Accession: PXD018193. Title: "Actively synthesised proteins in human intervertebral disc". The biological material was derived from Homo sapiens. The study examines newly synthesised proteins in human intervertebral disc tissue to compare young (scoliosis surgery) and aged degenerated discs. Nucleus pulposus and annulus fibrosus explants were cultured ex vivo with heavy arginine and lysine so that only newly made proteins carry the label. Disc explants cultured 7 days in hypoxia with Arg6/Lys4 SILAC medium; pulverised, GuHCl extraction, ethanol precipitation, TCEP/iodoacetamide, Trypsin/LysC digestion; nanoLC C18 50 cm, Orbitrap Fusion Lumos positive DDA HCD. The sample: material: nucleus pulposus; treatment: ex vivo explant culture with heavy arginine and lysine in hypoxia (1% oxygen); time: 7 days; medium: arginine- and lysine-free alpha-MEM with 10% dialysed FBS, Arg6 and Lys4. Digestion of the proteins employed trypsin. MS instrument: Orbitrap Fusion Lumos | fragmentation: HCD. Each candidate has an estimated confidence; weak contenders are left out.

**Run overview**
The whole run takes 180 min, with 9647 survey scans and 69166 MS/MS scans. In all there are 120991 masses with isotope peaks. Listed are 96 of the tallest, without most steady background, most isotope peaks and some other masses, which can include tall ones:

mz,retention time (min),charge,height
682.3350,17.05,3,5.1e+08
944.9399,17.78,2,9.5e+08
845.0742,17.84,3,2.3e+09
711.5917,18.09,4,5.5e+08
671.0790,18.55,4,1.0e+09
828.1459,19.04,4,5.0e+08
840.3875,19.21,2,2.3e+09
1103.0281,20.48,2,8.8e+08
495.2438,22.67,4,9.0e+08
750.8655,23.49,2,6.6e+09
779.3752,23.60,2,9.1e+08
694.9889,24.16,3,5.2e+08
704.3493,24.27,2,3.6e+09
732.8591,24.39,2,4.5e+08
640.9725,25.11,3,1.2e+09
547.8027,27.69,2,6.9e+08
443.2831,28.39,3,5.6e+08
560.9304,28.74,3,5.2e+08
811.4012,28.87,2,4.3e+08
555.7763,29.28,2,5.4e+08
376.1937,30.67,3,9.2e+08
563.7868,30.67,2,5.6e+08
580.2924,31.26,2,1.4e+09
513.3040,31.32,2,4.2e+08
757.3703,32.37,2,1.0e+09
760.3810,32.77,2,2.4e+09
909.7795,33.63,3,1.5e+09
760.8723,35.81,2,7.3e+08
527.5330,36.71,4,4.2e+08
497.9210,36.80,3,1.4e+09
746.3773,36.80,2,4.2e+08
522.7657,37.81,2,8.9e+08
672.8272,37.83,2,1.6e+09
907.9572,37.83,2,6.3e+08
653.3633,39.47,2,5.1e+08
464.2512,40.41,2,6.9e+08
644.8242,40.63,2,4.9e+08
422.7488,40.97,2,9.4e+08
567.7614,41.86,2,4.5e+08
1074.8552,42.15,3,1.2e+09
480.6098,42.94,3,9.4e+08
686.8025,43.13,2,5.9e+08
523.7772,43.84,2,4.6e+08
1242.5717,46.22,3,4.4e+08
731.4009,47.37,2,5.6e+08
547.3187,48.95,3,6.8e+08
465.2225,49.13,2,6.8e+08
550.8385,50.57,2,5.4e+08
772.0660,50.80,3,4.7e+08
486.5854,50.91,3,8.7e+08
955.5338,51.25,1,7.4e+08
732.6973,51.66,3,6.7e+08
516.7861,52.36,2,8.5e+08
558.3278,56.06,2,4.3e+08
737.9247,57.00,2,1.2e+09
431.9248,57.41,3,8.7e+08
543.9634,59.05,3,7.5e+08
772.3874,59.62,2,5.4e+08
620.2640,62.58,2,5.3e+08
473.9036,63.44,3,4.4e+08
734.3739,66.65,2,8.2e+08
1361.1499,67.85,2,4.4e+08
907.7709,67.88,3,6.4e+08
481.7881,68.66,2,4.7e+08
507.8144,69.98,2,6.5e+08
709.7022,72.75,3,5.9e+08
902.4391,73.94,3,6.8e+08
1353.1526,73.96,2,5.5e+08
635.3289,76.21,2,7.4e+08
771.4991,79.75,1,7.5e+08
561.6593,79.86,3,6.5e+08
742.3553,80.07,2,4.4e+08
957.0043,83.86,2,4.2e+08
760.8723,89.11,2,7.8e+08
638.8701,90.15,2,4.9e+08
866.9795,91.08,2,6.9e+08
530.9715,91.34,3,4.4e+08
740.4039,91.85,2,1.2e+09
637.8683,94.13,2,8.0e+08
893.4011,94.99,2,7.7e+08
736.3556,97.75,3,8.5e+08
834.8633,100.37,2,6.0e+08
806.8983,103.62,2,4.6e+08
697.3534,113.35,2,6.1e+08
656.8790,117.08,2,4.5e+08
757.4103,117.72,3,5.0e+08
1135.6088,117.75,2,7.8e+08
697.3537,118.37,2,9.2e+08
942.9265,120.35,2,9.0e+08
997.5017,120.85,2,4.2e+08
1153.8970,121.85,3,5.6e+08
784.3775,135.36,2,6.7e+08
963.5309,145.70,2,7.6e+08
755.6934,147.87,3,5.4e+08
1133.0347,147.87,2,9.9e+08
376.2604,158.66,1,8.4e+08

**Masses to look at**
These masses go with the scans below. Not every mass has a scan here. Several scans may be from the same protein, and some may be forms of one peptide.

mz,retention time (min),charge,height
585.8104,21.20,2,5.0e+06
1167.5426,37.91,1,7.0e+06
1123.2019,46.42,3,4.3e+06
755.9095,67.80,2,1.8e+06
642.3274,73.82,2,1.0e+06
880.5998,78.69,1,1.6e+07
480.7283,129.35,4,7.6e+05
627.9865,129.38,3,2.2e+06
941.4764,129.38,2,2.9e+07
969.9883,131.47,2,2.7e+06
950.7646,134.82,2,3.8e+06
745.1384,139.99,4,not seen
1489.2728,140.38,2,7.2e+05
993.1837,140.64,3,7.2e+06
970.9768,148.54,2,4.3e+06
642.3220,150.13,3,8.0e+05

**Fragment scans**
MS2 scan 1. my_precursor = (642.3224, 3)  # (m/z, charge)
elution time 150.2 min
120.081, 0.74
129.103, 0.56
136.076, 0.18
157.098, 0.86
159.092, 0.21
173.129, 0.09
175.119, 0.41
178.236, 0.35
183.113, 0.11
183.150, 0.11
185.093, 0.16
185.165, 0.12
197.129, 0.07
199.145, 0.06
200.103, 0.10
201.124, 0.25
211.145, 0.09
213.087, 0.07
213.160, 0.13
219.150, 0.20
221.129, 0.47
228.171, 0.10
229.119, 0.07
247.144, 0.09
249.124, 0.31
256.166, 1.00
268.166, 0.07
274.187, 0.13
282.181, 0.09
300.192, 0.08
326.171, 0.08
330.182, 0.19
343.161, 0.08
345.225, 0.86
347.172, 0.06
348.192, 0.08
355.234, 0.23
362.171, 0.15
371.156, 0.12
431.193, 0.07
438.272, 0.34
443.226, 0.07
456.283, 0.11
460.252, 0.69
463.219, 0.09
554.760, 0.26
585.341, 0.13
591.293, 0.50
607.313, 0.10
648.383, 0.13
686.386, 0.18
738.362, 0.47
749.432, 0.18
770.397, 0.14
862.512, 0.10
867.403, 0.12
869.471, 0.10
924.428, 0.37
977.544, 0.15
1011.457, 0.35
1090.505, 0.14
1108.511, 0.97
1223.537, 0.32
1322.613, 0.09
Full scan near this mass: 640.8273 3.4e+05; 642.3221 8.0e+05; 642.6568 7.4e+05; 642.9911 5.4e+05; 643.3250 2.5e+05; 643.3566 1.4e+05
Fragment annotation:
* 175.119 = y1
* 274.187 = y2
* 345.225 = y3
* 460.252 = y4
* 591.293 = y5
* 738.362 = y6
* 867.403 = y7
* 924.428 = y8
* 1011.457 = y9
* 1108.511 = y10
* 554.760 = y10(2+)
* 1223.537 = y11
* 1322.613 = y12
* 157.098 = b1
* 256.166 = b2
* 355.234 = b3
* 456.283 = b4
* 443.226 = y4-NH3
* 1090.505 = y10-H2O
* 438.272 = b4-H2O
* 585.341 = b5-H2O
* 129.103 = a1
* 228.171 = a2
* 173.129 = internal VT-CO
* 183.113 = internal VT-H2O
* 185.093 = internal PS
* 199.145 = internal VV
* 201.124 = internal VT
* 213.087 = internal DP
* 219.150 = internal FV-CO
* 221.129 = internal TF-CO
* 247.144 = internal FV
* 249.124 = internal TF
* 282.181 = internal VVT-H2O
* 300.192 = internal VVT
* 330.182 = internal VTF-H2O
* 348.192 = internal VTF
* 362.171 = internal FVD
* 371.156 = internal PSGE
* 463.219 = internal TFVD
* 120.081 = immonium F
Possible identities:
1. (+43.01)-LVVTFVDPSGEFMDAVR: 0.90
Protein: Cartilage intermediate layer protein 2 (CILP2, Q8IUL8)

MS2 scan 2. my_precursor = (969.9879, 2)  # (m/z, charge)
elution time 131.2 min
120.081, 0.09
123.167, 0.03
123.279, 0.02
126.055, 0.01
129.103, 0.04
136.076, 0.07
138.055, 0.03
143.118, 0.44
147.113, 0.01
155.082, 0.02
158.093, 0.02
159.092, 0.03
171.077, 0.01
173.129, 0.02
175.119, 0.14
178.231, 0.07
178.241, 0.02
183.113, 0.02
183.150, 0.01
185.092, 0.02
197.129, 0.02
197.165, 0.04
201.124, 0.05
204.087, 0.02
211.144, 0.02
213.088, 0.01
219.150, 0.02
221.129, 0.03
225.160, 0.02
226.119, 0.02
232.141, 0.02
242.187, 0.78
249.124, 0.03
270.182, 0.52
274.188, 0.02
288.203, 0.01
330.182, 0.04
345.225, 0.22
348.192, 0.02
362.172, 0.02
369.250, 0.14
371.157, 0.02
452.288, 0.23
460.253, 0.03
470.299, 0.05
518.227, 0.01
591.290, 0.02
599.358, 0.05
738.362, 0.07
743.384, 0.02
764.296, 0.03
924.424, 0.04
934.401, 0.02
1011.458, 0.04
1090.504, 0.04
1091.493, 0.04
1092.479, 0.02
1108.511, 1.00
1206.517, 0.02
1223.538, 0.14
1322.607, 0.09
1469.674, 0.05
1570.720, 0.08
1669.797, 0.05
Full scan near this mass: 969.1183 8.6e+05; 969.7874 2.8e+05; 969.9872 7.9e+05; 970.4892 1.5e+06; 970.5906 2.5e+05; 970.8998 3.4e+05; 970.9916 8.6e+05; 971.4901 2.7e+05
Compared with scan 1, this peptide measures about 14.02 Da heavier. Recurring here: scan 1's y4, y5, y6, y8, y9, y10, y11 and y12. Moved by the same mass: scan 1's b2 to 270.182, b3 to 369.250, b4 to 470.299.
Fragment annotation:
* 175.119 = y1
* 274.188 = y2
* 345.225 = y3
* 460.253 = y4
* 591.290 = y5
* 738.362 = y6
* 924.424 = y8
* 1011.458 = y9
* 1108.511 = y10
* 1223.538 = y11
* 1322.607 = y12
* 1469.674 = y13
* 1570.720 = y14
* 1669.797 = y15
* 270.182 = b2
* 369.250 = b3
* 470.299 = b4
* 158.093 = y1-NH3
* 1090.504 = y10-H2O
* 1091.493 = y10-NH3
* 1206.517 = y11-NH3
* 452.288 = b4-H2O
* 599.358 = b5-H2O
* 143.118 = a1
* 242.187 = a2
* 173.129 = internal VT-CO
* 183.113 = internal VT-H2O
* 185.092 = internal PS
* 201.124 = internal VT
* 213.088 = internal DP
* 221.129 = internal TF-CO
* 249.124 = internal TF
* 330.182 = internal VTF-H2O
* 348.192 = internal VTF
* 362.172 = internal FVD
* 371.157 = internal PSGE
* 518.227 = internal PSGEF
* 120.081 = immonium F
Possible identities:
1. (+57.02)-LVVTFVDPSGEFMDAVR: 0.75
2. another sequence or form: 0.25
Protein: Cartilage intermediate layer protein 2 (CILP2, Q8IUL8), if the peptide is right

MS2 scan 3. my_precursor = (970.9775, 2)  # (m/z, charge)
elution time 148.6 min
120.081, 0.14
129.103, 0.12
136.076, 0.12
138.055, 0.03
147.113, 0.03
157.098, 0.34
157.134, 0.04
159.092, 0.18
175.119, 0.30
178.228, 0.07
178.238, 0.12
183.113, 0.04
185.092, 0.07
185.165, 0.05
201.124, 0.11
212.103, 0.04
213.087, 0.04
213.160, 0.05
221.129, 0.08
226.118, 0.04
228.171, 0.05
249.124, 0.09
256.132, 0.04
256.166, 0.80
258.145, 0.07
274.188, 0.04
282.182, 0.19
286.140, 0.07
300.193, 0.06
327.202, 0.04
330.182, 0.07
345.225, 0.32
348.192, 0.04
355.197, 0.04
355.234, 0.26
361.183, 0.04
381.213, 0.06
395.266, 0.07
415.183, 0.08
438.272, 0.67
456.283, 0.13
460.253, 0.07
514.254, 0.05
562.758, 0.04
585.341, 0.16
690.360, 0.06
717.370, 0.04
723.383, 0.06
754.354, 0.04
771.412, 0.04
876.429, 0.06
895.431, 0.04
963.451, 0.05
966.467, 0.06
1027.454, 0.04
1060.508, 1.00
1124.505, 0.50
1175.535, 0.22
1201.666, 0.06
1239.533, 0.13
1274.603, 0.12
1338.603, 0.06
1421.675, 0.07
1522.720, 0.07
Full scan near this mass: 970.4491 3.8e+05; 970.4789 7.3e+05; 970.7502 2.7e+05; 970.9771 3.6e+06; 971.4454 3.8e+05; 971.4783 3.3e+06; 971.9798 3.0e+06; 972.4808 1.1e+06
Relative to scan 1, the neutral mass is about 16.00 Da heavier. The peaks in common include that scan's b1, b2, b3, b4, y1, y2, y3 and y4. Moved by the same mass, divided by the ion's charge: that scan's y6 to 754.354, y9 to 1027.454, y10 to 1124.505, y10(2+) to 562.758, y11 to 1239.533.
Fragment annotation:
* 175.119 = y1
* 274.188 = y2
* 345.225 = y3
* 460.253 = y4
* 754.354 = y6
* 1027.454 = y9
* 1124.505 = y10
* 562.758 = y10(2+)
* 1239.533 = y11
* 1338.603 = y12
* 157.098 = b1
* 256.166 = b2
* 355.234 = b3
* 456.283 = b4
* 690.360 = y6-CH4SO
* 876.429 = y8-CH4SO
* 963.451 = y9-CH4SO
* 1060.508 = y10-CH4SO
* 1175.535 = y11-CH4SO
* 1274.603 = y12-CH4SO
* 1421.675 = y13-CH4SO
* 1522.720 = y14-CH4SO
* 438.272 = b4-H2O
* 585.341 = b5-H2O
* 129.103 = a1
* 228.171 = a2
* 183.113 = internal VT-H2O
* 185.092 = internal PS
* 201.124 = internal VT
* 213.087 = internal DP
* 221.129 = internal TF-CO
* 249.124 = internal TF
* 282.182 = internal VVT-H2O
* 286.140 = internal DAV
* 300.193 = internal VVT
* 330.182 = internal VTF-H2O
* 348.192 = internal VTF
* 120.081 = immonium F
Possible identities:
1. (+43.01)-LVVTFVDPSGEFM(+15.99)DAVR: 0.90
Protein: Cartilage intermediate layer protein 2 (CILP2, Q8IUL8)

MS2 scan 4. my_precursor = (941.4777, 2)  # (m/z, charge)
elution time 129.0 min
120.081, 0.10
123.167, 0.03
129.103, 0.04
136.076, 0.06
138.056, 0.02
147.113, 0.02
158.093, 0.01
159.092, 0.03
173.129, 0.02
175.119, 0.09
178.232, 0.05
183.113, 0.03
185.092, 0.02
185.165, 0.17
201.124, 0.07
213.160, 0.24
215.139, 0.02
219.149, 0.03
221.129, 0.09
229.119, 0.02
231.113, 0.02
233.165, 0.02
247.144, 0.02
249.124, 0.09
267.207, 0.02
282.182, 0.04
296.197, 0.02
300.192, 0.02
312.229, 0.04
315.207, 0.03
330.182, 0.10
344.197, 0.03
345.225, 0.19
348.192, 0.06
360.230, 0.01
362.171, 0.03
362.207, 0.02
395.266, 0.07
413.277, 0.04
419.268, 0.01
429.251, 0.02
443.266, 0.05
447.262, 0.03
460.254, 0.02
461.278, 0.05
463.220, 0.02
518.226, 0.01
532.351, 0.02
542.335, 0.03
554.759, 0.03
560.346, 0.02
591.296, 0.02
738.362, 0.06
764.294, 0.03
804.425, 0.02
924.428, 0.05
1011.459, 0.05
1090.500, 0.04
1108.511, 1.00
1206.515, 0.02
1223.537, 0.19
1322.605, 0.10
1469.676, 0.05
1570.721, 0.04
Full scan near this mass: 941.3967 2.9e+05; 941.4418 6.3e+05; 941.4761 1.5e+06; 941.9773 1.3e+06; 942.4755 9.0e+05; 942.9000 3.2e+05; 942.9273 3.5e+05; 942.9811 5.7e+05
Against scan 1, this peptide measures about 43.00 Da lighter. Recurring here: scan 1's y5, y6, y8, y9, y10, y10(2+), y11 and y12. Moved by the same mass: scan 1's b2 to 213.160, b3 to 312.229, b4 to 413.277.
Fragment annotation:
* 175.119 = y1
* 345.225 = y3
* 460.254 = y4
* 591.296 = y5
* 738.362 = y6
* 924.428 = y8
* 1011.459 = y9
* 1108.511 = y10
* 554.759 = y10(2+)
* 1223.537 = y11
* 1322.605 = y12
* 1469.676 = y13
* 1570.721 = y14
* 213.160 = b2
* 312.229 = b3
* 413.277 = b4
* 560.346 = b5
* 158.093 = y1-NH3
* 1090.500 = y10-H2O
* 1206.515 = y11-NH3
* 395.266 = b4-H2O
* 542.335 = b5-H2O
* 185.165 = a2
* 532.351 = a5
* 173.129 = internal VT-CO
* 183.113 = internal VT-H2O
* 185.092 = internal PS
* 201.124 = internal VT
* 219.149 = internal FV-CO
* 221.129 = internal TF-CO
* 231.113 = internal TF-H2O
* 247.144 = internal FV
* 249.124 = internal TF
* 282.182 = internal VVT-H2O
* 300.192 = internal VVT
* 330.182 = internal VTF-H2O
* 348.192 = internal VTF
* 362.171 = internal FVD
* 447.262 = internal VVTF
* 463.220 = internal TFVD
* 518.226 = internal PSGEF
* 120.081 = immonium F
Possible identities:
1. LVVTFVDPSGEFMDAVR: 0.99
Protein: Cartilage intermediate layer protein 2 (CILP2, Q8IUL8)

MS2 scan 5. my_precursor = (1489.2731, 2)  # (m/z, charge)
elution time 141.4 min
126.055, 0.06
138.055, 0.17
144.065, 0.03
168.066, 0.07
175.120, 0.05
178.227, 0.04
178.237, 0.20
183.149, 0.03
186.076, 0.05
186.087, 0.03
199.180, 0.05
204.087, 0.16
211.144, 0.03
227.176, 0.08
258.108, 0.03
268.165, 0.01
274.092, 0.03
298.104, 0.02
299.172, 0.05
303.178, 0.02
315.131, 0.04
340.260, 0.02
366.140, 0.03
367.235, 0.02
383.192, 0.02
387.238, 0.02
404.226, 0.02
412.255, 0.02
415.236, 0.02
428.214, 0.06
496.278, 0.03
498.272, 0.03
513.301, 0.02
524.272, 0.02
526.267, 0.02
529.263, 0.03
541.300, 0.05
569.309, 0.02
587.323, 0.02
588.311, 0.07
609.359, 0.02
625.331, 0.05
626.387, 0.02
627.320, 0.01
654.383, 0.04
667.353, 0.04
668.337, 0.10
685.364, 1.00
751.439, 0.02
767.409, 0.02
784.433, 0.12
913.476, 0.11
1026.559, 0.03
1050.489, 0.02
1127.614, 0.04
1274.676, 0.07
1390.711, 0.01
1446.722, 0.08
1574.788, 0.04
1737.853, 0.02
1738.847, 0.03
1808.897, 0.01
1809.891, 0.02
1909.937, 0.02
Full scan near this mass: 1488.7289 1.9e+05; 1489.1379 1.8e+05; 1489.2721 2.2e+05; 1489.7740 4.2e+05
Fragment annotation:
* 175.120 = y1
* 303.178 = y2
* 404.226 = y3
* 588.311 = y5
* 685.364 = y6
* 784.433 = y7
* 913.476 = y8
* 1026.559 = y9
* 1127.614 = y10
* 1274.676 = y11
* 1446.722 = y13
* 1574.788 = y14
* 1737.853 = y15
* 1808.897 = y16
* 1909.937 = y17
* 227.176 = b2
* 340.260 = b3
* 654.383 = b6
* 751.439 = b7
* 667.353 = y6-H2O
* 668.337 = y6-NH3
* 767.409 = y7-NH3
* 199.180 = a2
* 626.387 = a6
* 183.149 = internal PI-CO
* 186.087 = internal GQ
* 211.144 = internal PI
* 258.108 = internal QE
* 268.165 = internal PIG
* 299.172 = internal LGQ
* 315.131 = internal GQE
* 383.192 = internal PPST
* 412.255 = internal LLGQ
* 415.236 = internal PIGF
* 428.214 = internal LGQE
* 587.323 = internal PIGFTA
* 1738.847 = y15+i
* 1809.891 = y16+i
Possible identities:
1. ILLGQEPIGFTAYQGDFTIEVPPSTQR: 0.99
Protein: Cartilage intermediate layer protein 2 (CILP2, Q8IUL8)

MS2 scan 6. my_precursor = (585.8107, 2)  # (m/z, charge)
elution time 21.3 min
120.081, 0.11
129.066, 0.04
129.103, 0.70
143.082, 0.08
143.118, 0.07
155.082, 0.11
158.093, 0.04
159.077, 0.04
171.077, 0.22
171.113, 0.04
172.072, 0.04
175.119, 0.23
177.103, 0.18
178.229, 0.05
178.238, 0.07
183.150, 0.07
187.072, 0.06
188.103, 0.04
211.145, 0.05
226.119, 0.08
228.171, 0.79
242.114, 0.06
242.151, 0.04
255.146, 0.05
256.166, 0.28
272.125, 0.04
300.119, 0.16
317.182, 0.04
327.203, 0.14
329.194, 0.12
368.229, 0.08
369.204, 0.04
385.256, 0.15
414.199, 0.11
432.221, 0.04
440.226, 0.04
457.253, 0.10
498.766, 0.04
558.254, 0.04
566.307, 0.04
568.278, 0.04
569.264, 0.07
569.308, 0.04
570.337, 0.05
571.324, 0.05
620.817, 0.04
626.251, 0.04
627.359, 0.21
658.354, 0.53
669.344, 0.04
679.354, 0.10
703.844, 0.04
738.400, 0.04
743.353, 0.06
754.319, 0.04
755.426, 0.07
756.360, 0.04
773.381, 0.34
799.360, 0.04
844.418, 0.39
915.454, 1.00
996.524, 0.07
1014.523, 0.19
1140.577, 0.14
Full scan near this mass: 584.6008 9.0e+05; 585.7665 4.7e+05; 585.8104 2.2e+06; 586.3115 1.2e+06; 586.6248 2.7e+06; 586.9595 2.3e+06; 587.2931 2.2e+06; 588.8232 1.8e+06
Fragment annotation:
* 175.119 = y1
* 385.256 = y3
* 571.324 = y5
* 658.354 = y6
* 773.381 = y7
* 844.418 = y8
* 915.454 = y9
* 1014.523 = y10
* 256.166 = b2
* 327.203 = b3
* 158.093 = y1-NH3
* 368.229 = y3-NH3
* 756.360 = y7-NH3
* 414.199 = y8-NH3(2+)
* 129.103 = a1
* 228.171 = a2
* 143.082 = internal AA
* 143.118 = internal VA-CO
* 159.077 = internal AD-CO
* 171.113 = internal VA
* 183.150 = internal PL-CO
* 187.072 = internal AD
* 211.145 = internal PL
* 242.151 = internal VAA
Possible identities:
1. (+57.02)-VVAADSGEPLR: 0.85
2. another sequence or form: 0.15
Protein: Cartilage intermediate layer protein 2 (CILP2, Q8IUL8)

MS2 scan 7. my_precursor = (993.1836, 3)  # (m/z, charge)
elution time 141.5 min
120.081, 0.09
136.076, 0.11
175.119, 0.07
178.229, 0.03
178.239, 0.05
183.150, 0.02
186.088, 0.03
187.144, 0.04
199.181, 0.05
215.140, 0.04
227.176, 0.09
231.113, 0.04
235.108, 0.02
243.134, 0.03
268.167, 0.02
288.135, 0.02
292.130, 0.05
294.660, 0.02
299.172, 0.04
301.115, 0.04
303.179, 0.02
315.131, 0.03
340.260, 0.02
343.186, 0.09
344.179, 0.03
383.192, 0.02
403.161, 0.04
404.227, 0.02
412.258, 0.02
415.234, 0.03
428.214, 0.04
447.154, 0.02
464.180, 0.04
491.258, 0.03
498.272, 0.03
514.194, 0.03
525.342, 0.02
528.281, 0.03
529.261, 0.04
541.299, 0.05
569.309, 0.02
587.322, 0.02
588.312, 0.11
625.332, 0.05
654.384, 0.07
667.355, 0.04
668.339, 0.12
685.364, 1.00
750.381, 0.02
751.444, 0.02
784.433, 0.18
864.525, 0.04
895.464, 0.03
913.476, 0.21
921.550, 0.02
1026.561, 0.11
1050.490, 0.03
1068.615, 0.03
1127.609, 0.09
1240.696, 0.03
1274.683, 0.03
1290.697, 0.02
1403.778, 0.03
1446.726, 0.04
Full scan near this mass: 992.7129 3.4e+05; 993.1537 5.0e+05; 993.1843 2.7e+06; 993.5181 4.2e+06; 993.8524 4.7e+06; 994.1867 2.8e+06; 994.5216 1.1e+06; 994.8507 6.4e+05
Same neutral mass as scan 5, in a different charge state and at about the same time. Recurring here: that scan's y5, y6, y7, y8, y9, y10, y11 and y13.
Fragment annotation:
* 175.119 = y1
* 303.179 = y2
* 404.227 = y3
* 491.258 = y4
* 588.312 = y5
* 294.660 = y5(2+)
* 685.364 = y6
* 343.186 = y6(2+)
* 784.433 = y7
* 913.476 = y8
* 1026.561 = y9
* 1127.609 = y10
* 1274.683 = y11
* 1446.726 = y13
* 227.176 = b2
* 340.260 = b3
* 525.342 = b5
* 654.384 = b6
* 751.444 = b7
* 864.525 = b8
* 921.550 = b9
* 1068.615 = b10
* 1240.696 = b12
* 667.355 = y6-H2O
* 668.339 = y6-NH3
* 895.464 = y8-H2O
* 199.181 = a2
* 186.088 = internal GQ
* 187.144 = internal TI-CO
* 215.140 = internal TI
* 235.108 = internal AY
* 243.134 = internal IE
* 268.167 = internal PIG
* 292.130 = internal YQ
* 299.172 = internal LGQ
* 301.115 = internal QGD
* 315.131 = internal GQE
* 383.192 = internal PPST
* 412.258 = internal LLGQ
* 415.234 = internal PIGF
* 428.214 = internal LGQE
* 464.180 = internal YQGD
* 587.322 = internal PIGFTA
* 120.081 = immonium F
* 136.076 = immonium Y
Possible identities:
1. ILLGQEPIGFTAYQGDFTIEVPPSTQR: 0.99
Protein: Cartilage intermediate layer protein 2 (CILP2, Q8IUL8)

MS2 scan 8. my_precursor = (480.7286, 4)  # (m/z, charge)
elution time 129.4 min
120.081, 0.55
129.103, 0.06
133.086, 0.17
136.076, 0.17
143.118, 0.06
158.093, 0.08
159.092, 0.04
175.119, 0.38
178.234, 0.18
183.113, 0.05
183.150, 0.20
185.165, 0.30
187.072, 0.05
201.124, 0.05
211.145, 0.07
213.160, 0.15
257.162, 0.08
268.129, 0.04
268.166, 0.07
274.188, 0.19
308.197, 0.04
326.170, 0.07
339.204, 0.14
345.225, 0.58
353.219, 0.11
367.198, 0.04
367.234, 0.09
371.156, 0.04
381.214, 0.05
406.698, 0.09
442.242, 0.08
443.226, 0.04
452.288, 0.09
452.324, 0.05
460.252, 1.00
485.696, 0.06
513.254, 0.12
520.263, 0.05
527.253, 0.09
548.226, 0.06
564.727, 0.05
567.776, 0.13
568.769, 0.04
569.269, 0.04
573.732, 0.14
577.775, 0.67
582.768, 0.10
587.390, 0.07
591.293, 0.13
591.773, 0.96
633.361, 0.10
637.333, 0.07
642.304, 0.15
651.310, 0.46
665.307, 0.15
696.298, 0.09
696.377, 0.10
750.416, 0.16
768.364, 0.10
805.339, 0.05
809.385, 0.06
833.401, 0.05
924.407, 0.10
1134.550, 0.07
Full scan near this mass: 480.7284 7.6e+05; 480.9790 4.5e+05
Fragment annotation:
* 175.119 = y1
* 274.188 = y2
* 345.225 = y3
* 460.252 = y4
* 591.293 = y5
* 213.160 = b2
* 158.093 = y1-NH3
* 257.162 = y2-NH3
* 442.242 = y4-H2O
* 443.226 = y4-NH3
* 185.165 = a2
* 371.156 = internal PSGE
* 120.081 = immonium F
Possible identities:
1. LVVTFVDPSGEFMDAVR, carrying a calcium ion in place of two protons (+37.947 Da) at an undetermined site: 0.40
2. another sequence or form: 0.60
Protein: Cartilage intermediate layer protein 2 (CILP2, Q8IUL8), if the peptide is right

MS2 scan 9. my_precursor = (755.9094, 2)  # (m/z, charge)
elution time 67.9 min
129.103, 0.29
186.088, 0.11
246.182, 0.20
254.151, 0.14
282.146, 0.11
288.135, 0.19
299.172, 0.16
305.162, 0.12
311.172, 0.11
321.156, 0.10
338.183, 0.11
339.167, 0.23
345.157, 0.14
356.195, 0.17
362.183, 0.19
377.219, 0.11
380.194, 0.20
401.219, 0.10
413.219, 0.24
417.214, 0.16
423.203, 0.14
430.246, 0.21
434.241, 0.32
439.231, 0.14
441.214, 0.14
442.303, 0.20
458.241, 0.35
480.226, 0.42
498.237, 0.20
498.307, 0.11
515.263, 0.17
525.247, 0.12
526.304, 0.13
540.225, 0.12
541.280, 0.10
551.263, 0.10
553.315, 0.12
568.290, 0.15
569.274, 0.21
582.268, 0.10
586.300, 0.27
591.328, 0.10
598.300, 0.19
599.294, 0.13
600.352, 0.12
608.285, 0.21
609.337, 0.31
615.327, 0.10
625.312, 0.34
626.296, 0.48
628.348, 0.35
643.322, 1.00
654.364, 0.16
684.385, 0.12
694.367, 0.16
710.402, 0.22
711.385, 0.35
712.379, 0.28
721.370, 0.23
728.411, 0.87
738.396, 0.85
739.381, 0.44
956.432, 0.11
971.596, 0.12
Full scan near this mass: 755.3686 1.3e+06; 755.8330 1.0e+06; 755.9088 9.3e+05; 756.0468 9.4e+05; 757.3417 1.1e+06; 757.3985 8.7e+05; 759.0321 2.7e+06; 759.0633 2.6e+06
Fragment annotation:
* 246.182 = y2
* 442.303 = y4
* 971.596 = y9
* 380.194 = b3
* 540.225 = b4
* 956.432 = b8
* 362.183 = b3-H2O
Possible identities:
1. EIHC(+57.02)PGYVLPVKV: 0.70
2. another sequence or form: 0.30
Protein: Cartilage intermediate layer protein 2 (CILP2, Q8IUL8), if the peptide is right

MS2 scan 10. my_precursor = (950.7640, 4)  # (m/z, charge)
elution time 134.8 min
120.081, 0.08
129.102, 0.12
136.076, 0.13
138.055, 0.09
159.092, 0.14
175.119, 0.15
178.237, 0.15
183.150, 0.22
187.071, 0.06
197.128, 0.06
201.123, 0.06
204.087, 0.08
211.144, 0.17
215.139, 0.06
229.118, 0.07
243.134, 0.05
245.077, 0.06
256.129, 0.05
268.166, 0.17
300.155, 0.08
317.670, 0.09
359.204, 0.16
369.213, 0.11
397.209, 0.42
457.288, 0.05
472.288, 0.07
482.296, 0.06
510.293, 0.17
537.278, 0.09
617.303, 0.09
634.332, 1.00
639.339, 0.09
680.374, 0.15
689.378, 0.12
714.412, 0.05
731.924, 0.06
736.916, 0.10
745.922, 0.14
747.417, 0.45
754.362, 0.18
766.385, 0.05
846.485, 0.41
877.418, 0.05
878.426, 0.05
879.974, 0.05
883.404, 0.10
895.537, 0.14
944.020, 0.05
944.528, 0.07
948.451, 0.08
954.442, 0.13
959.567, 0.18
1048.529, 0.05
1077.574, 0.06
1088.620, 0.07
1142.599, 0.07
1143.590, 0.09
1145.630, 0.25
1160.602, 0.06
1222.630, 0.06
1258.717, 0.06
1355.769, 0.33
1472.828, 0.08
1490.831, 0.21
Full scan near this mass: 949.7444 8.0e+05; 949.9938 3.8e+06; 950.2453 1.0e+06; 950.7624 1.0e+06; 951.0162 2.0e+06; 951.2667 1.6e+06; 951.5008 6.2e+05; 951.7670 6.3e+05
Fragment annotation:
* 175.119 = y1
* 537.278 = y5
* 634.332 = y6
* 317.670 = y6(2+)
* 747.417 = y7
* 846.485 = y8
* 959.567 = y9
* 1088.620 = y10
* 1145.630 = y11
* 1258.717 = y12
* 1355.769 = y13
* 689.378 = b13(2+)
* 1490.831 = b14
* 745.922 = b14(2+)
* 944.020 = b18(2+)
* 1222.630 = b23(2+)
* 617.303 = y6-NH3
* 680.374 = b13-H2O(2+)
* 1472.828 = b14-H2O
* 736.916 = b14-H2O(2+)
* 183.150 = internal IP-CO
* 187.071 = internal GE
* 197.128 = internal PV
* 211.144 = internal IP
* 215.139 = internal TI
* 243.134 = internal EL
* 245.077 = internal ED
* 268.166 = internal APV
* 300.155 = internal LGE
* 397.209 = internal PLGE
* 510.293 = internal PLGEL
* 639.339 = internal PLGELE
* 120.081 = immonium F
* 944.528 = b18(2+)+i
Possible identities:
1. KAPVILHTSQSNTIPLGELEDEAPLGELVLPSGAFR selected as M+1: 0.90
Protein: Cartilage intermediate layer protein 2 (CILP2, Q8IUL8)

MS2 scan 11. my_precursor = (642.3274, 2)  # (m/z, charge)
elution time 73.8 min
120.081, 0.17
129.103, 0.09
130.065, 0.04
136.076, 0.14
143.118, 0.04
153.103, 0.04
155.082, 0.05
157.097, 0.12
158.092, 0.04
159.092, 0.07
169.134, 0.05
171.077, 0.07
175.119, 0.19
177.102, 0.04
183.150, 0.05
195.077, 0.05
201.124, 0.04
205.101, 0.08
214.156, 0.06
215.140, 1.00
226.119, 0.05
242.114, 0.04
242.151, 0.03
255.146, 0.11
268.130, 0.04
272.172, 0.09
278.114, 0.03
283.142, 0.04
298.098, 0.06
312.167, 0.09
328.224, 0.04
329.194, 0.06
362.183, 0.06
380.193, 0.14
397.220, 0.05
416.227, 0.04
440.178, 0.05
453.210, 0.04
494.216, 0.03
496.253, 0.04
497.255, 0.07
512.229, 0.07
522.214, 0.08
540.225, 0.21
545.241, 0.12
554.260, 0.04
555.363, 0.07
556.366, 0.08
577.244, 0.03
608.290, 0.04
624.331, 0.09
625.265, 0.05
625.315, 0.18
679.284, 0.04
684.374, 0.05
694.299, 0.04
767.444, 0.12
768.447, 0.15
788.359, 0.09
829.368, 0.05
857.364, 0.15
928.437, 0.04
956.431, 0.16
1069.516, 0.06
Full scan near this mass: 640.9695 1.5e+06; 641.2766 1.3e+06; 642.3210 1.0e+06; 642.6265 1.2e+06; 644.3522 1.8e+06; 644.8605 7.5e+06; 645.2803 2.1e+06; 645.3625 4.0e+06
Fragment annotation:
* 215.140 = y2
* 328.224 = y3
* 380.193 = b3
* 540.225 = b4
* 694.299 = b6
* 857.364 = b7
* 956.431 = b8
* 1069.516 = b9
* 362.183 = b3-H2O
* 522.214 = b4-H2O
* 512.229 = a4
* 829.368 = a7
* 928.437 = a8
* 136.076 = immonium Y
Possible identities:
1. EIHC(+57.02)PGYVLPV: 0.99
Protein: Cartilage intermediate layer protein 2 (CILP2, Q8IUL8)

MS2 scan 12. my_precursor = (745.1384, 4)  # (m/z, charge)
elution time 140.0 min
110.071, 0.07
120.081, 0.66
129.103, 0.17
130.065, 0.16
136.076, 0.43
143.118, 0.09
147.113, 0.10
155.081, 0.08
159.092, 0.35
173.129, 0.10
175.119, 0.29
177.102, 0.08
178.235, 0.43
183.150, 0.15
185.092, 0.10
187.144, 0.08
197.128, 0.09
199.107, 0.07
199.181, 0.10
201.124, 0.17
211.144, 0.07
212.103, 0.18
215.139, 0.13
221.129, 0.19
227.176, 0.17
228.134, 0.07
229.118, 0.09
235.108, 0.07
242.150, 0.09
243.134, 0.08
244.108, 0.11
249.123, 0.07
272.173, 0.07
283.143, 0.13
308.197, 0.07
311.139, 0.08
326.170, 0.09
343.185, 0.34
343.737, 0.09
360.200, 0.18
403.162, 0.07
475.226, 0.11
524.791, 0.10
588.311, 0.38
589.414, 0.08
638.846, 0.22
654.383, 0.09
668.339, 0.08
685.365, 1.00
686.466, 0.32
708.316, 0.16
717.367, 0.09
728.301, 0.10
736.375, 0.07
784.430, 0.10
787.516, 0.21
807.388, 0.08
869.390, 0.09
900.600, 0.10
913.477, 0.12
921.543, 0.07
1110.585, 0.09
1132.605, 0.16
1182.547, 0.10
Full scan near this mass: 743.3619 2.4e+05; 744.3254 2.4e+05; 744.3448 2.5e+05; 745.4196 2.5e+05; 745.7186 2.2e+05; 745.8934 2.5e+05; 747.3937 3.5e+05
Same neutral mass as scan 7, at another charge. Shared peaks include scan 7's b6, b9, y1, y5, y6, y6(2+), y7 and y8.
Fragment annotation:
* 175.119 = y1
* 588.311 = y5
* 685.365 = y6
* 343.185 = y6(2+)
* 784.430 = y7
* 913.477 = y8
* 227.176 = b2
* 654.383 = b6
* 921.543 = b9
* 668.339 = y6-NH3
* 1110.585 = y10-NH3
* 199.181 = a2
* 326.170 = internal EVP
* 120.081 = immonium F
* 136.076 = immonium Y
Possible identities:
1. ILLGQEPIGFTAYQGDFTIEVPPSTQR: 0.90
Protein: Cartilage intermediate layer protein 2 (CILP2, Q8IUL8)

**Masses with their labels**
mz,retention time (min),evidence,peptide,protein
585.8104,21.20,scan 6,(+57.02)-VVAADSGEPLR,CILP2
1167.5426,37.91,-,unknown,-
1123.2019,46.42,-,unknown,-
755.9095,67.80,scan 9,EIHC(+57.02)PGYVLPVKV (uncertain),"CILP2, if the peptide is right"
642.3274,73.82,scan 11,EIHC(+57.02)PGYVLPV,CILP2
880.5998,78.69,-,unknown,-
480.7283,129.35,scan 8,"LVVTFVDPSGEFMDAVR plus a calcium ion in place of two protons (+37.947 Da), site not determined (only a guess)","CILP2, if the peptide is right"
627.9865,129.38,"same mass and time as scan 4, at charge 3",LVVTFVDPSGEFMDAVR,CILP2
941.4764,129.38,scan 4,LVVTFVDPSGEFMDAVR,CILP2
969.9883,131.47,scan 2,(+57.02)-LVVTFVDPSGEFMDAVR (uncertain),"CILP2, if the peptide is right"
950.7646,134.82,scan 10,KAPVILHTSQSNTIPLGELEDEAPLGELVLPSGAFR selected as M+1,CILP2
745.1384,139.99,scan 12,ILLGQEPIGFTAYQGDFTIEVPPSTQR,CILP2
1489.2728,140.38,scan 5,ILLGQEPIGFTAYQGDFTIEVPPSTQR,CILP2
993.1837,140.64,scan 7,ILLGQEPIGFTAYQGDFTIEVPPSTQR,CILP2
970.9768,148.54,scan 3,(+43.01)-LVVTFVDPSGEFM(+15.99)DAVR,CILP2
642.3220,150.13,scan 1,(+43.01)-LVVTFVDPSGEFMDAVR,CILP2

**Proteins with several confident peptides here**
- Scans 1, 3, 4, 5, 6, 7, 10, 11 and 12: 5 peptides of Cartilage intermediate layer protein 2 (CILP2, Q8IUL8). These scans cover residues 447-457, 479-489, 493-536 and 557-592 of its 1156 residues. Scans 2, 8 and 9 may belong here too.